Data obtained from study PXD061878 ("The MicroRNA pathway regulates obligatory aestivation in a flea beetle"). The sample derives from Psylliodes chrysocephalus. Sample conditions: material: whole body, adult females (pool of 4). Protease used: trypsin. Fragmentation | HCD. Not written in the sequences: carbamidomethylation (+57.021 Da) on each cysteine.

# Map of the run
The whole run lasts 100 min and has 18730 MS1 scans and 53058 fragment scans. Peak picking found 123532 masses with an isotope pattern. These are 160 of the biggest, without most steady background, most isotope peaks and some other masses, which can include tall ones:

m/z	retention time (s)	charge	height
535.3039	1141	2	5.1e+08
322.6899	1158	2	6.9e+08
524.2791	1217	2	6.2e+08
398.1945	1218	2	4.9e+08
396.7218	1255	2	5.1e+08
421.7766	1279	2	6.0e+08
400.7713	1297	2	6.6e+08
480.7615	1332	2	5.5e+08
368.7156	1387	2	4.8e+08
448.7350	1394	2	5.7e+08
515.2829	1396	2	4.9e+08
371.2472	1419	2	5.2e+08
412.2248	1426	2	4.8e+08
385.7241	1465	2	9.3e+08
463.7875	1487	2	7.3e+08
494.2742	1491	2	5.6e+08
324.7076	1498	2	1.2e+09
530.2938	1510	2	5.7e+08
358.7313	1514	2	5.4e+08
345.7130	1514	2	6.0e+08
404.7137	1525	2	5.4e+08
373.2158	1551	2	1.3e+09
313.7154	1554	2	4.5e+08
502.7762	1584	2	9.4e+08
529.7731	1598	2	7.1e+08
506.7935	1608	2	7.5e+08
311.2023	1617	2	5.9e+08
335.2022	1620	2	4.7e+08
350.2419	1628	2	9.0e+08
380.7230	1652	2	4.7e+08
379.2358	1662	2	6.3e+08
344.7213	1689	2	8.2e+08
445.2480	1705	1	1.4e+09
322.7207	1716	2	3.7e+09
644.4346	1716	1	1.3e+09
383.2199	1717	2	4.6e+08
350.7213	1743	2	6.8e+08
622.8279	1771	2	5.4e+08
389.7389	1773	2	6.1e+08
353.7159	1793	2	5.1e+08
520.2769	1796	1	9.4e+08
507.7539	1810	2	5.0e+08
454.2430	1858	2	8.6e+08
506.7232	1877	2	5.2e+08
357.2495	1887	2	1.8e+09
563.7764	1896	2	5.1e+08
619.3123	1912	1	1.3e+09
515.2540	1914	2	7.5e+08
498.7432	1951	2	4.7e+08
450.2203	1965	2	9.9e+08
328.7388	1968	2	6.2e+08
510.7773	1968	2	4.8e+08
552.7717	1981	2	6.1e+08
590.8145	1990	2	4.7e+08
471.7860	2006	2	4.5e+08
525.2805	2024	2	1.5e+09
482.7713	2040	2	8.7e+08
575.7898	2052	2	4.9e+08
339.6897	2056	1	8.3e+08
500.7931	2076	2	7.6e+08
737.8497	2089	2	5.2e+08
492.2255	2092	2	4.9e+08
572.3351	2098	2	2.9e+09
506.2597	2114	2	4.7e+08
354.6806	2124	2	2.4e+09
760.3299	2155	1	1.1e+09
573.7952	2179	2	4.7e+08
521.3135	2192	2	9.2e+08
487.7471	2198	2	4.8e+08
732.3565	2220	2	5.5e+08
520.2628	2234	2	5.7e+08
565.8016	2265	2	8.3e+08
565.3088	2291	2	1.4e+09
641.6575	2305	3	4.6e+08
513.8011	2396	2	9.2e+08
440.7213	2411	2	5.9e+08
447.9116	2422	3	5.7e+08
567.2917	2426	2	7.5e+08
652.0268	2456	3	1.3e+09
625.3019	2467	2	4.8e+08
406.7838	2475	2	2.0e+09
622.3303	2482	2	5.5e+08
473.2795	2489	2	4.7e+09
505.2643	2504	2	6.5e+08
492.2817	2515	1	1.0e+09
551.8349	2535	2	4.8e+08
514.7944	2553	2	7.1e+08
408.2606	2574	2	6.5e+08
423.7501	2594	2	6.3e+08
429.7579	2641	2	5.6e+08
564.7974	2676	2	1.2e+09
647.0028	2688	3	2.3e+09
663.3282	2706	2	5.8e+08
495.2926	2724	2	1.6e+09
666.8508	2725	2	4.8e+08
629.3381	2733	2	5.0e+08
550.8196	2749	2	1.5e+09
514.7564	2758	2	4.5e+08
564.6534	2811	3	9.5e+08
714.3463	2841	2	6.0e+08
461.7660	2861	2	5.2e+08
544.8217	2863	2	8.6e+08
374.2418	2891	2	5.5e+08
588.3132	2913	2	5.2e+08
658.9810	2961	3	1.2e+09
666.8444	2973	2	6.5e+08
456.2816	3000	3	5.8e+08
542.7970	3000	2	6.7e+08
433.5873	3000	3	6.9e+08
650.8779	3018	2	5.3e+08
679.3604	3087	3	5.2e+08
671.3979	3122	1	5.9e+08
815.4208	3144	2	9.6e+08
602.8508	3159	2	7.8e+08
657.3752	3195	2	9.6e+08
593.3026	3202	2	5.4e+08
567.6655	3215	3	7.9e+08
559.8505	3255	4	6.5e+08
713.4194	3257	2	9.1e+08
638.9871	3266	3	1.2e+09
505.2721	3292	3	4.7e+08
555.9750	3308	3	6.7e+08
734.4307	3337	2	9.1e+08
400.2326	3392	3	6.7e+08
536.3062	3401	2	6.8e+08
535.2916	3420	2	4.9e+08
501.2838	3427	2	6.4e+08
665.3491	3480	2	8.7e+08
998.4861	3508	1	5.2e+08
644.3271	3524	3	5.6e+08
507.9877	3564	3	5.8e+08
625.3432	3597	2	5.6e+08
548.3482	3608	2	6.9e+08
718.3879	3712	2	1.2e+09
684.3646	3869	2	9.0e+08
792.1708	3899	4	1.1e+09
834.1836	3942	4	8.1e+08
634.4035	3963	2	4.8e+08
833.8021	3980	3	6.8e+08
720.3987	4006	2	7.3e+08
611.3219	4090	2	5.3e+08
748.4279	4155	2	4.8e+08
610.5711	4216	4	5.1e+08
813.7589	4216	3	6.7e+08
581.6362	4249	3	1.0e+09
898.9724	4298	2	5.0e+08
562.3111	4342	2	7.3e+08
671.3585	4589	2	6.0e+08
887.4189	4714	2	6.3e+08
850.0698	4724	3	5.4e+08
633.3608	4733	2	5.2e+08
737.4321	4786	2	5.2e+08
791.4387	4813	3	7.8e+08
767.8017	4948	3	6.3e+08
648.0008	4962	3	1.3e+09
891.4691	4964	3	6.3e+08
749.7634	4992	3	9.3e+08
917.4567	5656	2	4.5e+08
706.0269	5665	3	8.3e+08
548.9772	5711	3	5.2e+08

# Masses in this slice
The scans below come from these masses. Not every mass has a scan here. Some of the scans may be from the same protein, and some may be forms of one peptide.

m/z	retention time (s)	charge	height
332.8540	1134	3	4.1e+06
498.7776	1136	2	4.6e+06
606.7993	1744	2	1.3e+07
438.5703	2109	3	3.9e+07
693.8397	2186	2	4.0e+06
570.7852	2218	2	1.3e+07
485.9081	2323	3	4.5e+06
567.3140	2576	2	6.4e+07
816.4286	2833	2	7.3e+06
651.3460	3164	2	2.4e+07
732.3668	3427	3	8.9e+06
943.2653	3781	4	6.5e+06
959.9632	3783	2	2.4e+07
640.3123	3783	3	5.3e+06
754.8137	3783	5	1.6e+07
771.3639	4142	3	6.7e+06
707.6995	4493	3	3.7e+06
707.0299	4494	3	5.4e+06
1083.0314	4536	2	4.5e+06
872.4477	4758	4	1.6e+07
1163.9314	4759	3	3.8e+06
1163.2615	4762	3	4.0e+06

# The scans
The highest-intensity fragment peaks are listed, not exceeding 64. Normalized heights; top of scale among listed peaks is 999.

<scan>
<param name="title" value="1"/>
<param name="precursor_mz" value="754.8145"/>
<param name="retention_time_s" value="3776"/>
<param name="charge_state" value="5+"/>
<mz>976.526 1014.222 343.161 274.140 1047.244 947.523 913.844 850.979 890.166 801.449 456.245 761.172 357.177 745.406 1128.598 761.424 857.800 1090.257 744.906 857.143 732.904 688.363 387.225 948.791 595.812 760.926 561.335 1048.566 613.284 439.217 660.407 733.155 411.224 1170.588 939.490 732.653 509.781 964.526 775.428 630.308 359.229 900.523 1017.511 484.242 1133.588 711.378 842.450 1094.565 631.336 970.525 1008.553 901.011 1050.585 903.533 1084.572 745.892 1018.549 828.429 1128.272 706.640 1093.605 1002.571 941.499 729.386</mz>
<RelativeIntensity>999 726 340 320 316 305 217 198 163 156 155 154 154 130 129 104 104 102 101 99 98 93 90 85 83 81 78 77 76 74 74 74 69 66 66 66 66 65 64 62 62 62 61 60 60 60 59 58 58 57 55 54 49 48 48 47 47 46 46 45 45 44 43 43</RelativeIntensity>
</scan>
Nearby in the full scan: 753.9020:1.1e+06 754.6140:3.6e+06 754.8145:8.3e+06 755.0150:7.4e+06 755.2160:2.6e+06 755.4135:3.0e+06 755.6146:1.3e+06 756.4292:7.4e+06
Marked peaks:
  274.14 b3
  343.16 internal NEV
  357.18 internal INE
  359.23 a4
  387.23 b4
  456.25 internal VINE
  484.24 b5-NH3
  509.78 y9(2+)
  561.34 y5
  613.28 b6-NH3
  630.31 b6
  631.34 y11(2+)
  660.41 y6
  688.36 y12(2+)
  711.38 b7-H2O
  729.39 b7
  744.91 y13(2+)
  745.41 y13(2+) M+1
  775.43 y7
  801.45 y14(2+)
  842.45 b8
  850.98 y15(2+)
  857.14 y24(3+)
  890.17 y25(3+)
  900.52 y16(2+)
  903.53 y8
  913.84 y26(3+)
  941.50 b19-NH3(2+)
  947.52 y27(3+)
  976.53 y28(3+)
  1014.22 y29(3+)
  1018.55 y9
  1047.24 y30(3+)
  1050.59 y20(2+)
  1084.57 b22(2+)
  1090.26 y31(3+)
  1128.27 y32(3+)
  1128.60 y32(3+) M+1
  1133.59 y10
Match: SSVINEVISTAVTRPDGATAVVILNKDDKDVSVTVR at M+1
Conf.: 0.99

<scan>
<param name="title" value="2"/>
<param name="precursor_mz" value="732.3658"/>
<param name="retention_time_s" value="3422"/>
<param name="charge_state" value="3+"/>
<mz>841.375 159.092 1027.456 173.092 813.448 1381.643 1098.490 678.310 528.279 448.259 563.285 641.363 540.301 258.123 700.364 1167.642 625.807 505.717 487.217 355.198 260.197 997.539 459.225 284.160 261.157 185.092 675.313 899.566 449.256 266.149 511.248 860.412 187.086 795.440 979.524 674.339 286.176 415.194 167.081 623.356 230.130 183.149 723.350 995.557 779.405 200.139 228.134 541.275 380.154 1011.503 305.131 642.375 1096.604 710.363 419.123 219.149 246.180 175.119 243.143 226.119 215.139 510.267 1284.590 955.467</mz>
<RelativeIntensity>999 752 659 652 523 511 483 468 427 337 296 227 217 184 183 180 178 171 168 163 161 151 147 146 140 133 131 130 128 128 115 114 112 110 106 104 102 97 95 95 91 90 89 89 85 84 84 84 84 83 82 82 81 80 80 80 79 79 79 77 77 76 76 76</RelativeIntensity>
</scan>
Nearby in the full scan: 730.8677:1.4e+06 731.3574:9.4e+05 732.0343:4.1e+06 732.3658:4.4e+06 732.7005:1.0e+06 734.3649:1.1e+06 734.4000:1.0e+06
Marked peaks:
  159.09 imm. W
  167.08 internal PS-H2O
  173.09 b2
  185.09 internal PS
  230.13 internal AW-CO
  243.14 internal NK
  258.12 internal AW
  260.20 y2
  266.15 internal PSV-H2O
  284.16 internal PSV
  286.18 b3
  355.20 internal PSVA
  415.19 internal GDNK
  419.12 internal DDGM
  448.26 y4
  505.72 y8-NH3(2+)
  541.28 internal PSVAW
  563.29 y5
  678.31 y6
  700.36 b7
  795.44 b8-H2O
  813.45 b8
  841.38 y7
  979.52 b10-H2O
  997.54 b10
  1011.50 y18(2+)
  1027.46 y8
  1096.60 b11
  1098.49 y9
  1167.64 b12
  1284.59 y11
  1381.64 y12
Match: TALGDNKIPSVAWYDDGMIK at M+1
Conf.: 0.99

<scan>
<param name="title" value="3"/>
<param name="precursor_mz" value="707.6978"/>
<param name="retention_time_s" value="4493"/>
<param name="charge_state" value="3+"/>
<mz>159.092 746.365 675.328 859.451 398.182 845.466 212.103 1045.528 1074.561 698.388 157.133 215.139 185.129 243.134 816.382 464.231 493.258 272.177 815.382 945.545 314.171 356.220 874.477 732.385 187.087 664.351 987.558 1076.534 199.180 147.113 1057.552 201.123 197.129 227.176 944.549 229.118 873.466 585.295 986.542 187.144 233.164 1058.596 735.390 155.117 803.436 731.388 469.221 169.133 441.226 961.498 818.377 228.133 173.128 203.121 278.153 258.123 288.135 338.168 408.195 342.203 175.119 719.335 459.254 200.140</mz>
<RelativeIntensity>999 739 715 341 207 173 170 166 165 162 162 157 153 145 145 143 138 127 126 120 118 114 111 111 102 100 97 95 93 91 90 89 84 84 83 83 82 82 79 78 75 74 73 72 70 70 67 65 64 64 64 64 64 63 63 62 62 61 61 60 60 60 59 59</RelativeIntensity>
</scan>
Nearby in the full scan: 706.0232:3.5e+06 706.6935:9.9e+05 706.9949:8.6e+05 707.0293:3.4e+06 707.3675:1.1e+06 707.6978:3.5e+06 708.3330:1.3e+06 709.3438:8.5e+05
Marked peaks:
  147.11 y1
  157.13 internal IA-CO
  159.09 imm. W
  185.13 internal IA
  201.12 internal LD-CO
  212.10 internal PN
  229.12 internal LD
  258.12 internal AW
  278.15 y2
  338.17 y5(2+)
  342.20 internal LDL
  398.18 internal PNW
  464.23 y3
  469.22 internal APNW
  493.26 b9-H2O(2+)
  585.30 b5
  675.33 y5
  698.39 b6
  746.37 y6
  859.45 y7
  1045.53 y8
  1074.56 b10
Match: NNKLDLFASAWIAPNWMK at M+2
Conf.: 0.99

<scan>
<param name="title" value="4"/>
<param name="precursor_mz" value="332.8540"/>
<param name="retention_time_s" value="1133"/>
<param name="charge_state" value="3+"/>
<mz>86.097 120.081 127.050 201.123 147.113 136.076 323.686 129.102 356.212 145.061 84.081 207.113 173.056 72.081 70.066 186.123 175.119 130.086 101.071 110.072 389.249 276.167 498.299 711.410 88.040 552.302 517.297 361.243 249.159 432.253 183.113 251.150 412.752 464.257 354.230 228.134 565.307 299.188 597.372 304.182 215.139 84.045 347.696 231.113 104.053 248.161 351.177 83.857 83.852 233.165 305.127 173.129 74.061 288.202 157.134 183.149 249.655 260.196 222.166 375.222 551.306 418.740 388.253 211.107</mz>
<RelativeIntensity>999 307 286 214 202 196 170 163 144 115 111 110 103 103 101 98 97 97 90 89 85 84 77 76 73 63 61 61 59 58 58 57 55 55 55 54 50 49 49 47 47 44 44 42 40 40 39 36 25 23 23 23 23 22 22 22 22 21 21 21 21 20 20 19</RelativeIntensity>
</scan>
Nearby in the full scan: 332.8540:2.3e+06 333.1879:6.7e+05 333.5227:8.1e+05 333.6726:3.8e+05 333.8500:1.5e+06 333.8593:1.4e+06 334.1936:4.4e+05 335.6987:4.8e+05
Marked peaks:
  72.08 imm. V
  74.06 y1(2+)
  84.08 imm. K-NH3
  86.10 imm. L/I
  88.04 imm. D
  110.07 imm. H
  129.10 y1-H2O
  130.09 y1-NH3
  145.06 a2
  147.11 y1
  173.06 b2
  215.14 internal LT
  228.13 internal IN
  248.16 y2
  249.66 y4(2+)
  251.15 internal HL
  299.19 y5(2+)
  347.70 y6-NH3(2+)
  351.18 internal NVH
  356.21 y6(2+)
  361.24 y3
  412.75 y7(2+)
  464.26 internal INVH
  498.30 y4
  597.37 y5
  711.41 y6
Match: GDINVHLTK
Conf.: 0.99

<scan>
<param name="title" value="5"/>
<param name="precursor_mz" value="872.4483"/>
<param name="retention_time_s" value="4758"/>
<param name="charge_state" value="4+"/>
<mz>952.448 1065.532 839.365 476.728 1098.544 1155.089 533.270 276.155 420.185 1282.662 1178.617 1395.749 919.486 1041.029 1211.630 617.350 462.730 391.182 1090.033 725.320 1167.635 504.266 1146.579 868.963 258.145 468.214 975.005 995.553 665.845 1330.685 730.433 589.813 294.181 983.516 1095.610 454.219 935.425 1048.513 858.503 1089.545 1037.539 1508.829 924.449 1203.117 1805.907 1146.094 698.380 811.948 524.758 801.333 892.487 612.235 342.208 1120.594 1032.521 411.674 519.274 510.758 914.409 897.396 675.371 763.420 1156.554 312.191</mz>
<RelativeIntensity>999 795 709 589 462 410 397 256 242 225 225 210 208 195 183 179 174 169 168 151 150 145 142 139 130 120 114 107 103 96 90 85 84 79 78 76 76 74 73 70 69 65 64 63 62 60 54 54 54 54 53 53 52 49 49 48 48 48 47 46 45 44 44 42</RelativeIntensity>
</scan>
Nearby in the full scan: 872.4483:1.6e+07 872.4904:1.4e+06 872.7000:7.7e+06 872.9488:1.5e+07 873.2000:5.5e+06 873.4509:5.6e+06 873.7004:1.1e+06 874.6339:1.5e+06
Marked peaks:
  258.15 y2-H2O
  276.16 y2
  391.18 y3
  411.67 b8-NH3(2+)
  420.19 b8(2+)
  468.21 b9-NH3(2+)
  476.73 b9(2+)
  504.27 y4
  524.76 b10-NH3(2+)
  533.27 b10(2+)
  589.81 b11(2+)
  612.24 b6
  617.35 y5
  698.38 y12(2+)
  725.32 b7
  730.43 y6
  811.95 y14(2+)
  839.37 b8
  868.96 y15(2+)
  919.49 y16(2+)
  924.45 b17-NH3(2+)
  935.43 b9-NH3
  952.45 b9
  975.01 y17-NH3(2+)
  983.52 y17(2+)
  995.55 y8
  1032.52 y18-NH3(2+)
  1037.54 a10
  1041.03 y18(2+)
  1048.51 b10-NH3
  1065.53 b10
  1089.55 y19-H2O(2+)
  1090.03 y19-NH3(2+)
  1098.54 y19(2+)
  1146.58 y20-NH3(2+)
  1155.09 y20(2+)
  1167.64 y10
  1178.62 b11
  1203.12 y21-NH3(2+)
  1211.63 y21(2+)
  1282.66 y11
  1395.75 y12
  1508.83 y13
Match: NSAHSDINLLILDDQTNNLLDTAHQILLDEK
Conf.: 0.99

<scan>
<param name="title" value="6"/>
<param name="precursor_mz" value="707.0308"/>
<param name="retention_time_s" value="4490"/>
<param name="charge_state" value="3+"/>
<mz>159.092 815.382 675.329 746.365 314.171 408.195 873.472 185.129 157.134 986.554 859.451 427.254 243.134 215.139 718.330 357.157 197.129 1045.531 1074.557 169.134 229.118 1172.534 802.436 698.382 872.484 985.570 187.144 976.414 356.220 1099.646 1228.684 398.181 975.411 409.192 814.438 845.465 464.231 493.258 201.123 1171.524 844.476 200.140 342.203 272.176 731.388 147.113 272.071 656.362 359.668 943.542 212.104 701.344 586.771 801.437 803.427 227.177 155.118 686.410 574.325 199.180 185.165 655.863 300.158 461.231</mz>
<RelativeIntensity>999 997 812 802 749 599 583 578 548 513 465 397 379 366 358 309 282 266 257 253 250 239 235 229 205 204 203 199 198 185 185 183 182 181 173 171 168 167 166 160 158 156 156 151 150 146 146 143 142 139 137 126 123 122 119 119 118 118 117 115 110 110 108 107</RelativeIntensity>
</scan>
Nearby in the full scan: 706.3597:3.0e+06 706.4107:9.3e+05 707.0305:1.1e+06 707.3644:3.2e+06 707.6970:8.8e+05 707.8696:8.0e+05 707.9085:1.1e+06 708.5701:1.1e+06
Marked peaks:
  147.11 y1
  159.09 imm. W
  398.18 internal PNW
  464.23 y3
  493.26 b9-H2O(2+)
  675.33 y5
  698.38 b6
  746.37 y6
  859.45 y7
  1045.53 y8
  1074.56 b10
Match: NNKLDLFASAWIAPNWMK
Conf.: 0.90
Probable second peptide in the scan: VELFETIIPVCPPACGSAR (3+), giving b2 229.12, b3 342.20, y7 718.33, y8 815.38, y9 975.41

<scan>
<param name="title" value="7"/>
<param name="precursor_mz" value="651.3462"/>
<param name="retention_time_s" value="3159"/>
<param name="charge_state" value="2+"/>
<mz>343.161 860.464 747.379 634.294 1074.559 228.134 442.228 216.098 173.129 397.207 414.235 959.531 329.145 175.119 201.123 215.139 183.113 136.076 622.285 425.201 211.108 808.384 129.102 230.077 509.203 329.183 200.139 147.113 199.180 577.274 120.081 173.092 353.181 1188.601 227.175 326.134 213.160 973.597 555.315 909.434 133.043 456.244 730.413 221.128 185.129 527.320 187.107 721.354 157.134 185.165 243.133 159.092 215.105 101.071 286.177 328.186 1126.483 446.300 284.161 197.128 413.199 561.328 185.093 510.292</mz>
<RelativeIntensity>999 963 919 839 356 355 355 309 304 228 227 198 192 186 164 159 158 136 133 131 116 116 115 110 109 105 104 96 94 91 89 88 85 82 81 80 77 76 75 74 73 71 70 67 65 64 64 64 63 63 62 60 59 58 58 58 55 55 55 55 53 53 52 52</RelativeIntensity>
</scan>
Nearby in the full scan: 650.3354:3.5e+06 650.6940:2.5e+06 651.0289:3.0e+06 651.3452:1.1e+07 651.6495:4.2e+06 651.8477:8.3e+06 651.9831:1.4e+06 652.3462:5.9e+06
Marked peaks:
  159.09 imm. W
  175.12 y1
  185.17 internal VI-CO
  199.18 internal IL-CO
  200.14 a2
  211.11 b2-NH3
  213.16 internal VI
  227.18 internal IL
  228.13 b2
  230.08 internal ND
  326.13 b3-NH3
  328.19 internal DVI
  329.15 internal NDV
  343.16 b3
  414.24 a4
  425.20 b4-NH3
  442.23 b4
  527.32 a5
  555.32 b5
  577.27 y4
  634.29 y5
  747.38 y6
  860.46 y7
  959.53 y8
  1074.56 y9
  1188.60 y10
Match: LNDVILGSWER
Conf.: 0.99
Probable second peptide in the scan: SLPSVETLGCTSVICSDK (3+), giving y1 147.11, b2 201.12, y4 509.20, y5 622.29, y6 721.35, y7 808.38, y8 909.43, y10 1126.48

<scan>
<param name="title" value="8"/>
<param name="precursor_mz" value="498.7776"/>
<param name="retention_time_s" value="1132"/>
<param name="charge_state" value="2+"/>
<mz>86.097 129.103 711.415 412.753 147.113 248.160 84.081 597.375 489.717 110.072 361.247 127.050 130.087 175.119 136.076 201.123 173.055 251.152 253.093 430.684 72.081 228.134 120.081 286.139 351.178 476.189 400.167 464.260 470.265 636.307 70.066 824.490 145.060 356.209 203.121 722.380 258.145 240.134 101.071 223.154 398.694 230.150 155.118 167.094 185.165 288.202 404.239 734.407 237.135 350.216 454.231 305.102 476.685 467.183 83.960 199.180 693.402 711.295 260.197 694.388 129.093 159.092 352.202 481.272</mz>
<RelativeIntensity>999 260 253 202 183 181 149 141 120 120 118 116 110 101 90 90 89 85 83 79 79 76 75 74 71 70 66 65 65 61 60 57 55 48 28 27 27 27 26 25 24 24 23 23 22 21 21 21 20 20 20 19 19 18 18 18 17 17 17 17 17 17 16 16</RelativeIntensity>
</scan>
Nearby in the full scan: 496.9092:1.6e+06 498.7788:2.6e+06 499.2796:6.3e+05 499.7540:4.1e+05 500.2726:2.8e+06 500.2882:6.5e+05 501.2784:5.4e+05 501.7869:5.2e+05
The same neutral mass as scan 4, at another charge and at about the same time. Shared peaks include that scan's b2, y1, y2, y3, y5, y6, y6(2+) and y7(2+).
Marked peaks:
  72.08 imm. V
  84.08 imm. K-NH3
  86.10 imm. L/I
  110.07 imm. H
  129.10 y1-H2O
  130.09 y1-NH3
  145.06 a2
  147.11 y1
  173.06 b2
  223.15 internal HL-CO
  228.13 internal IN
  230.15 y2-H2O
  237.14 internal VH
  248.16 y2
  251.15 internal HL
  258.15 a3
  286.14 b3
  350.22 internal VHL
  351.18 internal NVH
  356.21 y6(2+)
  361.25 y3
  404.24 y7-NH3(2+)
  412.75 y7(2+)
  464.26 internal INVH
  470.27 y8(2+)
  481.27 y4-NH3
  597.38 y5
  636.31 b6
  693.40 y6-H2O
  694.39 y6-NH3
  711.42 y6
  824.49 y7
Match: GDINVHLTK
Conf.: 0.99

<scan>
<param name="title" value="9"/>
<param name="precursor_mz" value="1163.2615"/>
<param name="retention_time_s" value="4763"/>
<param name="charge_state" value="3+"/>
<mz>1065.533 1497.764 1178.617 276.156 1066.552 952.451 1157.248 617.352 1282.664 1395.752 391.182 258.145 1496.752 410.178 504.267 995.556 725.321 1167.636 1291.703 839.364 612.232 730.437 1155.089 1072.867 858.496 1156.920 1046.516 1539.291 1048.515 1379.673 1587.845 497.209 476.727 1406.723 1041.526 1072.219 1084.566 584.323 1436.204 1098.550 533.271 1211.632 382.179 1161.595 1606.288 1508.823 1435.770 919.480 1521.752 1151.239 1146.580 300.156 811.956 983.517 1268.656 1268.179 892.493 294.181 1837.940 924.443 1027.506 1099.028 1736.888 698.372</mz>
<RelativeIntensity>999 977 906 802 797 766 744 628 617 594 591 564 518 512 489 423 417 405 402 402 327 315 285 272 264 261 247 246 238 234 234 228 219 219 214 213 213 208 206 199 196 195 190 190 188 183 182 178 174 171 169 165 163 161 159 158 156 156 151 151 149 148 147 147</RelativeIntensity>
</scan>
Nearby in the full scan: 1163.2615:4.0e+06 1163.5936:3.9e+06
Marked peaks:
  258.15 y2-H2O
  276.16 y2
  391.18 y3
  410.18 b4
  476.73 b9(2+)
  497.21 b5
  504.27 y4
  533.27 b10(2+)
  584.32 y10(2+)
  612.23 b6
  617.35 y5
  698.37 y12(2+)
  725.32 b7
  730.44 y6
  811.96 y14(2+)
  839.36 b8
  858.50 y7
  919.48 y16(2+)
  924.44 b17-NH3(2+)
  952.45 b9
  983.52 y17(2+)
  995.56 y8
  1046.52 b19(2+)
  1048.52 b10-NH3
  1065.53 b10
  1072.22 y28(3+)
  1098.55 y19(2+)
  1146.58 y20-NH3(2+)
  1155.09 y20(2+)
  1156.92 prec-H2O(3+)
  1157.25 prec-NH3(3+)
  1161.60 b11-NH3
  1167.64 y10
  1178.62 b11
  1211.63 y21(2+)
  1268.18 y22(2+)
  1282.66 y11
  1291.70 b12
  1395.75 y12
  1406.72 b13
  1508.82 y13
  1521.75 b14
  1539.29 y27(2+)
  1837.94 y16
Match: NSAHSDINLLILDDQTNNLLDTAHQILLDEK at M+1
Conf.: 0.99

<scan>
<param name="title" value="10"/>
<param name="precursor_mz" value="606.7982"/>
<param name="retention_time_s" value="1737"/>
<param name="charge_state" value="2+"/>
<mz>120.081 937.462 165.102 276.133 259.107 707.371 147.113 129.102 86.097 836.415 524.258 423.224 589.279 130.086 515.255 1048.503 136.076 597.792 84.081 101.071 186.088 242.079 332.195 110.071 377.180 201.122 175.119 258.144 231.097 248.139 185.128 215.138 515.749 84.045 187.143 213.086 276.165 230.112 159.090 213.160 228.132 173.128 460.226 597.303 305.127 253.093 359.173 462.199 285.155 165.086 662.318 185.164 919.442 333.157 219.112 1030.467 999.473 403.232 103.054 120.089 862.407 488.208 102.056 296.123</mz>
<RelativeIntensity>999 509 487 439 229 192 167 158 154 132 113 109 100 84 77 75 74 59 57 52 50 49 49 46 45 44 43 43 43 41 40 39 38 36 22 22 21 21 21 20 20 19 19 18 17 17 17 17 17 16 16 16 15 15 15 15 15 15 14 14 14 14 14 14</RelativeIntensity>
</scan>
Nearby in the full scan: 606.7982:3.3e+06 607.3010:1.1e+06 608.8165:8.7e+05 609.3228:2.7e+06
Marked peaks:
  84.05 imm. E-H2O
  84.08 imm. K-NH3
  101.07 imm. Q
  102.06 imm. E
  120.08 imm. F
  129.10 y1-H2O
  130.09 y1-NH3
  147.11 y1
  186.09 internal GQ
  213.09 internal TE-H2O
  230.11 internal QT
  231.10 internal TE
  248.14 a2
  258.14 y2-H2O
  259.11 b2-NH3
  276.13 b2
  285.16 internal VGQ
  333.16 internal GQF
  359.17 b3-H2O
  377.18 b3
  423.22 y3
  460.23 y8-H2O(2+)
  462.20 internal GQFE
  488.21 b4-H2O
  524.26 y9-H2O(2+)
  597.79 prec-H2O(2+)
  662.32 b6
  707.37 y6
  836.42 y7
  937.46 y8
  1048.50 y9-NH3
Match: FQTEVGQFEK
Conf.: 0.99

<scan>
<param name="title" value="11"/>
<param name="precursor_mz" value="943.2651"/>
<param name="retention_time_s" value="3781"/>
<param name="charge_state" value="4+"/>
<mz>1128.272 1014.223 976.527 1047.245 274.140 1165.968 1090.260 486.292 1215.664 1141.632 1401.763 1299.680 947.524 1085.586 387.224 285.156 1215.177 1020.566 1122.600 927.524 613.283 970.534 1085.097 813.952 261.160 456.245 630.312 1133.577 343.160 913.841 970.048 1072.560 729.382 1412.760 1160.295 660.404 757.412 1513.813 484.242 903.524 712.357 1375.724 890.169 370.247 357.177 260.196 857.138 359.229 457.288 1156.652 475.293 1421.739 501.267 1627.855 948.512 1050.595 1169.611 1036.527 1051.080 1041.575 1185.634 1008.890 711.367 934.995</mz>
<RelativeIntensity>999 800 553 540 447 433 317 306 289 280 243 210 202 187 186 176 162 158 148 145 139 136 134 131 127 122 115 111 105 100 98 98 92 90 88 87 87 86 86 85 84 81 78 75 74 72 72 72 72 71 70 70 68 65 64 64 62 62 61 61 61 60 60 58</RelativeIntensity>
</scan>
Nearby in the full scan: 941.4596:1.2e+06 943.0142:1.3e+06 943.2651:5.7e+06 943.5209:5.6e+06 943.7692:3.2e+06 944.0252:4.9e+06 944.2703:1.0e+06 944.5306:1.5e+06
Marked peaks:
  274.14 b3
  343.16 internal NEV
  357.18 internal INE
  359.23 a4
  387.22 b4
  456.25 internal VINE
  484.24 b5-NH3
  501.27 b5
  613.28 b6-NH3
  630.31 b6
  660.40 y6
  711.37 b7-H2O
  712.36 b7-NH3
  729.38 b7
  757.41 y7-H2O
  857.14 y24(3+)
  890.17 y25(3+)
  903.52 y8
  913.84 y26(3+)
  927.52 y17-NH3(2+)
  947.52 y27(3+)
  976.53 y28(3+)
  1014.22 y29(3+)
  1041.58 y20-H2O(2+)
  1047.25 y30(3+)
  1050.60 y20(2+)
  1090.26 y31(3+)
  1128.27 y32(3+)
  1133.58 y10
  1165.97 b34(3+)
  1375.72 y12
Match: SSVINEVISTAVTRPDGATAVVILNKDDKDVSVTVR at M+1
Conf.: 0.90

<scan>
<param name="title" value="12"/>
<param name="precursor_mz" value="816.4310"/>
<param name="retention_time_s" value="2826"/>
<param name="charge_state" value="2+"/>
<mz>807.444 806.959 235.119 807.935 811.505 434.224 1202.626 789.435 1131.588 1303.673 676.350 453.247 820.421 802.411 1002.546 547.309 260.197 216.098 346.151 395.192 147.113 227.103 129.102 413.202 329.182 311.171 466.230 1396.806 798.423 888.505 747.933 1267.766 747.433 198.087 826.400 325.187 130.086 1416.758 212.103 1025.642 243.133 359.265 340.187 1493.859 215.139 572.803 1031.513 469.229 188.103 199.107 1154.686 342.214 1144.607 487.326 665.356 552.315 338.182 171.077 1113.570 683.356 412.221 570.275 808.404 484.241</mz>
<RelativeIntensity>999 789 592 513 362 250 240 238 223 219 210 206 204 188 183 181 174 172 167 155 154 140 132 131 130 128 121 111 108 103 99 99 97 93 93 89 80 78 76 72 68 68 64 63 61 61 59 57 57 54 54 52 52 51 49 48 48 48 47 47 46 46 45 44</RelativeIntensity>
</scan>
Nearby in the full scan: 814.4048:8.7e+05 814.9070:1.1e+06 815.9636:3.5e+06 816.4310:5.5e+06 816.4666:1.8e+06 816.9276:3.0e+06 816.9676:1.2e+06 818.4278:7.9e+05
Marked peaks:
  129.10 y1-H2O
  130.09 y1-NH3
  147.11 y1
  188.10 a2
  198.09 b2-H2O
  216.10 b2
  311.17 b3-H2O
  329.18 b3
  412.22 b4-H2O
  413.20 b4-NH3
  434.22 y4
  484.24 b5-NH3
  547.31 y5
  676.35 y6
  789.44 y7
  826.40 b8-NH3
  888.51 y8
  1002.55 y9
  1113.57 y10-H2O
  1131.59 y10
  1202.63 y11
  1303.67 y12
  1416.76 y13
Match: QSLTAENVIEIGTEK
Conf.: 0.99
Probable second peptide in the scan: HPELETIPNLQVIK (2+), giving b2 235.12, y2 260.20, y3 359.27, y4 487.33, y7 811.51, b7 820.42, y9 1025.64, b9 1031.51, b10 1144.61, y11 1267.77, y12 1396.81, y13 1493.86

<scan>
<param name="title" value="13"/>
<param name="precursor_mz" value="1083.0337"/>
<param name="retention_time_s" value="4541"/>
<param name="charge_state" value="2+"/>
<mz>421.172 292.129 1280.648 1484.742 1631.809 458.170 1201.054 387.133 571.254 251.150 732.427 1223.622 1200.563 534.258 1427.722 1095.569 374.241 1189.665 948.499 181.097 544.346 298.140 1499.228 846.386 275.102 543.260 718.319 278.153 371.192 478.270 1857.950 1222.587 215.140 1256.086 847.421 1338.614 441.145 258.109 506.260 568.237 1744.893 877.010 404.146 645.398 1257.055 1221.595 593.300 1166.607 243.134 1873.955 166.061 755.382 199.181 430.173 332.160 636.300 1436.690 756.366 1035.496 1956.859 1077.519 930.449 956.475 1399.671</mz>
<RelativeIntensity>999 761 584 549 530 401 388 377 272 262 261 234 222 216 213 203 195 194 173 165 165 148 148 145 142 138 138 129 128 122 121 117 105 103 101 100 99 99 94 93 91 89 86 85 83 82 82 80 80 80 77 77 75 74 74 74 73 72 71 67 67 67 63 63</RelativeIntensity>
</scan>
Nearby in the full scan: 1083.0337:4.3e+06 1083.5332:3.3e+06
Marked peaks:
  215.14 internal EI-CO
  243.13 internal EI
  258.11 internal QE
  275.10 b2-NH3
  292.13 b2
  371.19 internal QEI
  374.24 y3
  404.15 b3-NH3
  421.17 b3
  506.26 a4
  534.26 b4
  544.35 y5
  645.40 y6
  732.43 y7
  948.50 y9
  1095.57 y10
  1166.61 y11
  1223.62 y12
  1280.65 y13
  1427.72 y14
  1484.74 y15
  1631.81 y16
  1744.89 y17
  1873.96 y18
Match: YQEIFGFGGAFTDSTGINIK
Conf.: 0.99

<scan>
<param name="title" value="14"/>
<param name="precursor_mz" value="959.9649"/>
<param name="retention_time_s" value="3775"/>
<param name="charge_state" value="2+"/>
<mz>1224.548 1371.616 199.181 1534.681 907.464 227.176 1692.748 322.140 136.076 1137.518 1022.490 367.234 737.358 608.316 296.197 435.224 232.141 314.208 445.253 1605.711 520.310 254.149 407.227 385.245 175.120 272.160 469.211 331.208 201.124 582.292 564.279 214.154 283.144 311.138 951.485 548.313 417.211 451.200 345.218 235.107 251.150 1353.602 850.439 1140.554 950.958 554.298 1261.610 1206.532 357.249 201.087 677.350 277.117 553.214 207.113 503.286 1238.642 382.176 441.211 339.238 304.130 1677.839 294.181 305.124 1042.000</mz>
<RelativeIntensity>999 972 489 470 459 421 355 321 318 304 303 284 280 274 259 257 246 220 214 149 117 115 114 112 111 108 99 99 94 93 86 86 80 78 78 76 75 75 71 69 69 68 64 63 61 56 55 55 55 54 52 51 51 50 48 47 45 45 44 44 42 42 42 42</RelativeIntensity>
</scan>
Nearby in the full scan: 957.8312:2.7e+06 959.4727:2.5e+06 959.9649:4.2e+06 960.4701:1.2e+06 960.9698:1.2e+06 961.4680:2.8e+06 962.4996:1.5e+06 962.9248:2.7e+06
Marked peaks:
  136.08 imm. Y
  175.12 y1
  199.18 a2
  201.12 internal LS
  207.11 internal AY-CO
  227.18 b2
  232.14 y2
  235.11 internal AY
  254.15 internal LSA-H2O
  272.16 internal LSA
  283.14 internal YF-CO
  296.20 b3-H2O
  304.13 internal SAY-H2O
  311.14 internal YF
  314.21 b3
  322.14 internal SAY
  331.21 y3
  357.25 a4
  367.23 b4-H2O
  382.18 internal AYF
  385.25 b4
  435.22 internal LSAY
  445.25 y4
  469.21 internal SAYF
  520.31 a5
  548.31 b5
  608.32 y5
  737.36 y6
  850.44 y7
  907.46 y8
  950.96 prec-H2O(2+)
  1022.49 y9
  1137.52 y10
  1206.53 y11-H2O
  1224.55 y11
  1353.60 y12-H2O
  1371.62 y12
  1534.68 y13
  1605.71 y14
  1692.75 y15
Match: ILSAYFSDDGLEYNVGR
Conf.: 0.99

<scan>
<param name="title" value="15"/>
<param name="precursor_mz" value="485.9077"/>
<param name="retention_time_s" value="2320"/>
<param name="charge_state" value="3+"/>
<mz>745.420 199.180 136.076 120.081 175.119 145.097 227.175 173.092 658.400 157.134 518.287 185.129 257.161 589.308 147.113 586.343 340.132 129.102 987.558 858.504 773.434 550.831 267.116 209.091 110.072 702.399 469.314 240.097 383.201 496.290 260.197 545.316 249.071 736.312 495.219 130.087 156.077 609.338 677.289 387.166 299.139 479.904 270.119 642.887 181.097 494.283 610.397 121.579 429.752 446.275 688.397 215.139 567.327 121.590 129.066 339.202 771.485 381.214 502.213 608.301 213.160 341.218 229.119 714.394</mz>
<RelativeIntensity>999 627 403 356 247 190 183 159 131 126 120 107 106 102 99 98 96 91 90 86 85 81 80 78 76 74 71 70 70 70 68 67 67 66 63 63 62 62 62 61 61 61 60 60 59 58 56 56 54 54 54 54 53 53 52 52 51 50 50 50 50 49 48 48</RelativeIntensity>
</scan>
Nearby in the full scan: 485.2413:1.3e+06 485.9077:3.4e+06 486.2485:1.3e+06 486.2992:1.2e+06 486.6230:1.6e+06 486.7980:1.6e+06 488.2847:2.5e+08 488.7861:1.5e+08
Marked peaks:
  110.07 imm. H
  120.08 imm. F
  129.10 y1-H2O
  130.09 y1-NH3
  136.08 imm. Y
  147.11 y1
  209.09 b2-NH3
  340.13 b3-NH3
  381.21 y3
  479.90 prec-H2O(3+)
  502.21 b4-H2O
  589.31 y5
  702.40 y6
  736.31 b6-H2O
  773.43 y7
Match: QPMYYALAHFSK
Conf.: 0.90
Probable second peptide in the scan: LIGGILTER (2+), giving y1 175.12, b2 227.18, b4 341.22, y6 688.40, y7 745.42, y8 858.50

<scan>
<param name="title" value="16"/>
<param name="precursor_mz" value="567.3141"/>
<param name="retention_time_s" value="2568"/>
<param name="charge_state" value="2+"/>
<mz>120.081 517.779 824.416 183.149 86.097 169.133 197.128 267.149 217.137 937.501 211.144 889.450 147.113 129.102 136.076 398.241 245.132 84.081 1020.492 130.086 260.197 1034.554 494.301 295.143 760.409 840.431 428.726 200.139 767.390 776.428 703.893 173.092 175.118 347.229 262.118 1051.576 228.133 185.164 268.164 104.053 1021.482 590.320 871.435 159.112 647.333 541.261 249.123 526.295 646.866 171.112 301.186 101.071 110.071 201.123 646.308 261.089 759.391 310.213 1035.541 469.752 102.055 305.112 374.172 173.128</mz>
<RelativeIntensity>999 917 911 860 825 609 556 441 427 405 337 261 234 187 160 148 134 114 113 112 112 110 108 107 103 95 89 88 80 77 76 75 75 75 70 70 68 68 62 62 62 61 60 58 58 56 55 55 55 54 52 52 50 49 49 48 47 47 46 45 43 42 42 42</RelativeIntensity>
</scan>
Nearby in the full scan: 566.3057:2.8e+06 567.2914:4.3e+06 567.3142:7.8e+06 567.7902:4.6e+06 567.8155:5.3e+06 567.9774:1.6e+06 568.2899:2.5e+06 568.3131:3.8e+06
Marked peaks:
  84.08 imm. K-NH3
  86.10 imm. L/I
  120.08 imm. F
  129.10 y1-H2O
  130.09 y1-NH3
  147.11 y1
  169.13 a2
  171.11 internal IG
  173.13 internal SL-CO
  183.15 internal PI-CO
  197.13 b2
  201.12 internal SL
  211.14 internal PI
  228.13 internal IGG
  260.20 y2
  268.16 internal PIG
  310.21 b3
  347.23 y3
  494.30 y4
  517.78 y10(2+)
  541.26 internal PIGGTD
  767.39 y7
  824.42 y8
  937.50 y9
  1034.55 y10
Match: VPIGGTDFSLK
Conf.: 0.98

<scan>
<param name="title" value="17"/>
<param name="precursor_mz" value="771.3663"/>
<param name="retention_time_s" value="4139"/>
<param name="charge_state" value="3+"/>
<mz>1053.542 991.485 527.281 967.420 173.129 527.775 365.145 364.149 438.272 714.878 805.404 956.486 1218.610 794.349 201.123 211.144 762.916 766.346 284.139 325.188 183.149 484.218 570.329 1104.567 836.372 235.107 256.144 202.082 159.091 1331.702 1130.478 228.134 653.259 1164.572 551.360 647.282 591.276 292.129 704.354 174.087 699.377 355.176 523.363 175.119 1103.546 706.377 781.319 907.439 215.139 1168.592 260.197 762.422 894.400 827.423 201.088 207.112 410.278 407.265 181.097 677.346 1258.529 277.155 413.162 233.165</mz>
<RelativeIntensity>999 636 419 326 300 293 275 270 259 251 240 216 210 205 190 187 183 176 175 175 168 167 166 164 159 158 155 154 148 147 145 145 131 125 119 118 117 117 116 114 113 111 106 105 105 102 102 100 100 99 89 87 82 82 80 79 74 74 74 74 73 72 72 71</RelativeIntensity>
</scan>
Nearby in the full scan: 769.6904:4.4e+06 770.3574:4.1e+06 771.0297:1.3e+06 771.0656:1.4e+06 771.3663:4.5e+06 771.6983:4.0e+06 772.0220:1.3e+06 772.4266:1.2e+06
Marked peaks:
  159.09 imm. W
  174.09 a2
  202.08 b2
  260.20 y2
  277.16 y4-NH3(2+)
  355.18 internal PWA
  364.15 internal AEY
  365.15 b3
  407.27 y3
  484.22 b8(2+)
  570.33 y4
  647.28 internal PWAEY
  699.38 y5
  794.35 internal PWAEYF
  836.37 b7
  956.49 y7
  967.42 b8
  1053.54 y8
  1130.48 b9
  1164.57 y9-NH3
  1258.53 b10
Match: NSYLKDDMYQPWAEYFIK at M+1
Conf.: 0.99

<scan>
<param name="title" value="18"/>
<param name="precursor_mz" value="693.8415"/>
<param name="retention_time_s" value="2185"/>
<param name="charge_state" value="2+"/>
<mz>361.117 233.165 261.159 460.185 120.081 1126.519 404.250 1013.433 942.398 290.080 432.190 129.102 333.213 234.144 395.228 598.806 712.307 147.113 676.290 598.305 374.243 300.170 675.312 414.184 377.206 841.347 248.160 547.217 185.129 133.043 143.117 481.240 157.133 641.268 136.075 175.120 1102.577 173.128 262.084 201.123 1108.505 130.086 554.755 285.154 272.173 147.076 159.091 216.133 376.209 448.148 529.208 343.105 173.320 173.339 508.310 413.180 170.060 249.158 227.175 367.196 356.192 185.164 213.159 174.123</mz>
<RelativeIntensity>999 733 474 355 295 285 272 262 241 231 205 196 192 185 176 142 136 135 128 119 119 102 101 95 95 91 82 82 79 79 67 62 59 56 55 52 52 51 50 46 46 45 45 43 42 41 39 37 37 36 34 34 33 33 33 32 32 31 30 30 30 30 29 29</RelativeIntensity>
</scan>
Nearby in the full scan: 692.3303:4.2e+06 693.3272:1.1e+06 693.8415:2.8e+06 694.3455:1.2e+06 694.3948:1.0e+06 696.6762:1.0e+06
Marked peaks:
  120.08 imm. F
  129.10 y1-H2O
  130.09 y1-NH3
  133.04 imm. C(cam)
  136.08 imm. Y
  147.11 y1
  233.17 a2
  261.16 b2
  343.11 internal EAC-H2O
  361.12 internal EAC
  367.20 y3
  374.24 b3
  481.24 y4
  554.76 y10-H2O(2+)
  641.27 y5
  712.31 y6
  841.35 y7
  942.40 y8
  1013.43 y9
  1108.51 y10-H2O
  1126.52 y10
Match: FILATEACNGYK
Conf.: 0.99

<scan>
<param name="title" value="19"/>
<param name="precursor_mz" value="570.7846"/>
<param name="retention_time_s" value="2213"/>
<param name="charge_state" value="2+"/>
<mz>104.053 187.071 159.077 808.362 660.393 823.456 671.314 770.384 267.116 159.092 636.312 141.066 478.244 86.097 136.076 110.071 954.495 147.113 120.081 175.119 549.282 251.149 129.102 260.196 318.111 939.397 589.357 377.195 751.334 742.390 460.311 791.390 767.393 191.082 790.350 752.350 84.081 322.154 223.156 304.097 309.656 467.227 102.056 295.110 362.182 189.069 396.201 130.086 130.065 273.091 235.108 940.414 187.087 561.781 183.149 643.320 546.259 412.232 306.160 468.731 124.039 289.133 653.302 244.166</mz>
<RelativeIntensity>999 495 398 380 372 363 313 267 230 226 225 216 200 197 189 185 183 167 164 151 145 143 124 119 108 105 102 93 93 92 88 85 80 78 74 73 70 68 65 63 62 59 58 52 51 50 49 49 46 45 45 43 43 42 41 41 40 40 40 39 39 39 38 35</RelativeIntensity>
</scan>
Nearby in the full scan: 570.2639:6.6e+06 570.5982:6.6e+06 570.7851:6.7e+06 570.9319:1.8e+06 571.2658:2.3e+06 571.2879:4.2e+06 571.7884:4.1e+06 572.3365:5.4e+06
Marked peaks:
  84.08 imm. K-NH3
  86.10 imm. L/I
  102.06 imm. E
  104.05 imm. M
  129.10 y1-H2O
  130.09 y1-NH3
  136.08 imm. Y
  147.11 y1
  159.08 a2
  187.07 b2
  235.11 internal YA
  260.20 y2
  267.12 internal MY-CO
  295.11 internal MY
  318.11 b3
  412.23 y7(2+)
  460.31 y4
  561.78 prec-H2O(2+)
  589.36 y5
  660.39 y6
  823.46 y7
  954.50 y8
Match: GEMYAESILK
Conf.: 0.99

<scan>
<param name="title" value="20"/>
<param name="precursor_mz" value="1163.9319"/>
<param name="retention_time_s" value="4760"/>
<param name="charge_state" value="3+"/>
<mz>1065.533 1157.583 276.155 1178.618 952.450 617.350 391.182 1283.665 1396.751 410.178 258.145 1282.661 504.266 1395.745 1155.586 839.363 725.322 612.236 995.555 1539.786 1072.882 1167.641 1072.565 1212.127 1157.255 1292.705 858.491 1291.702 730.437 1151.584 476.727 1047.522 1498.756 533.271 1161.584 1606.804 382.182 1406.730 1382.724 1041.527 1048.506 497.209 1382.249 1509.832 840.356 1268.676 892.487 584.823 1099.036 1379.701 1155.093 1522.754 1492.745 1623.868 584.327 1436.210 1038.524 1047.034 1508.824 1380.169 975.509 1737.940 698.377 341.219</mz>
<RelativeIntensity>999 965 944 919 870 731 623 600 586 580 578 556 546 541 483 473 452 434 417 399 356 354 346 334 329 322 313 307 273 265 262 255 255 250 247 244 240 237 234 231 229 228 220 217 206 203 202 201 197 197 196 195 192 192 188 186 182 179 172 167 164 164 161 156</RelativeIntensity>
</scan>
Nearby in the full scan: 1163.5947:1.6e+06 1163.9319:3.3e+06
Marked peaks:
  258.15 y2-H2O
  276.16 y2
  341.22 internal INL
  382.18 a4
  391.18 y3
  410.18 b4
  476.73 b9(2+)
  497.21 b5
  504.27 y4
  533.27 b10(2+)
  584.33 y10(2+)
  584.82 y10(2+) M+1
  612.24 b6
  617.35 y5
  698.38 y12(2+)
  725.32 b7
  730.44 y6
  839.36 b8
  858.49 y7
  952.45 b9
  975.51 y17-NH3(2+)
  995.56 y8
  1041.53 y18(2+)
  1047.52 b10-H2O
  1048.51 b10-NH3
  1065.53 b10
  1099.04 y19(2+)
  1155.59 y20(2+)
  1157.26 prec-H2O(3+)
  1157.58 prec-NH3(3+)
  1161.58 b11-NH3
  1167.64 y10
  1178.62 b11
  1212.13 y21(2+)
  1268.68 y22(2+)
  1282.66 y11
  1283.67 y11 M+1
  1291.70 b12
  1292.71 b12 M+1
  1395.75 y12
  1396.75 y12 M+1
  1406.73 b13
  1436.21 b26(2+)
  1492.75 b27(2+)
  1508.82 y13
  1509.83 y13 M+1
  1539.79 y27(2+)
  1606.80 b29(2+)
  1623.87 y14
Match: NSAHSDINLLILDDQTNN[Deamidated]LLDTAHQILLDEK at M+2
Conf.: 0.60
Other contenders: NSAHSDINLLILDDQTN[Deamidated]NLLDTAHQILLDEK at M+2 [0.20]; NSAHSDINLLILDDQ[Deamidated]TNNLLDTAHQILLDEK at M+2 [0.05]

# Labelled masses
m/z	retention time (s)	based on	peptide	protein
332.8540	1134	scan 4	GDINVHLTK	Glucosylceramidase (A0A9P0CJM0)
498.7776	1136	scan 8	GDINVHLTK	Glucosylceramidase (A0A9P0CJM0)
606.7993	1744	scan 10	FQTEVGQFEK	Glucosylceramidase (A0A9P0CJM0)
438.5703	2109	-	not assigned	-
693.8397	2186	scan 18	FILATEACNGYK	Glucosylceramidase (A0A9P0CJM0)
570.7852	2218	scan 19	GEMYAESILK	Glucosylceramidase (A0A9P0CJM0)
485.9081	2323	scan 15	QPMYYALAHFSK	Glucosylceramidase (A0A9P0CJM0)
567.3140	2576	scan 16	VPIGGTDFSLK	Glucosylceramidase (A0A9P0CJM0)
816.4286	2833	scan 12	QSLTAENVIEIGTEK	Glucosylceramidase (A0A9P0CJM0)
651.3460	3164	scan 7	LNDVILGSWER	Glucosylceramidase (A0A9P0CJM0)
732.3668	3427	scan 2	TALGDNKIPSVAWYDDGMIK at M+1	Glucosylceramidase (A0A9P0CJM0)
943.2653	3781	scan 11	SSVINEVISTAVTRPDGATAVVILNKDDKDVSVTVR at M+1	Glucosylceramidase (A0A9P0CJM0)
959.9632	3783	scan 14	ILSAYFSDDGLEYNVGR	Glucosylceramidase (A0A9P0CJM0)
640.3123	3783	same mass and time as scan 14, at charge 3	ILSAYFSDDGLEYNVGR	Glucosylceramidase (A0A9P0CJM0)
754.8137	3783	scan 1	SSVINEVISTAVTRPDGATAVVILNKDDKDVSVTVR at M+1	Glucosylceramidase (A0A9P0CJM0)
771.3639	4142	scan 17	NSYLKDDMYQPWAEYFIK at M+1	Glucosylceramidase (A0A9P0CJM0)
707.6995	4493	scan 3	NNKLDLFASAWIAPNWMK at M+2	Glucosylceramidase (A0A9P0CJM0)
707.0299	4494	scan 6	NNKLDLFASAWIAPNWMK	Glucosylceramidase (A0A9P0CJM0)
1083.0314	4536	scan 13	YQEIFGFGGAFTDSTGINIK	Glucosylceramidase (A0A9P0CJM0)
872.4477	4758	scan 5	NSAHSDINLLILDDQTNNLLDTAHQILLDEK	Glucosylceramidase (A0A9P0CJM0)
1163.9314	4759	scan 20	NSAHSDINLLILDDQTNN[Deamidated]LLDTAHQILLDEK at M+2 (uncertain)	Glucosylceramidase (A0A9P0CJM0)
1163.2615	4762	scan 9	NSAHSDINLLILDDQTNNLLDTAHQILLDEK at M+1	Glucosylceramidase (A0A9P0CJM0)

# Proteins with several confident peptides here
- Scans 1, 2, 3, 4, 5, 6, 7, 8, 9, 10, 11, 12, 13, 14, 15, 16, 17, 18, 19 and 20: 15 peptides of Glucosylceramidase (PSYICH_LOCUS5374, A0A9P0CJM0). These scans cover residues 72-116, 126-153, 194-211, 220-237, 260-279, 291-321, 355-387, 432-443, 454-489 and 494-502 of its 511 residues.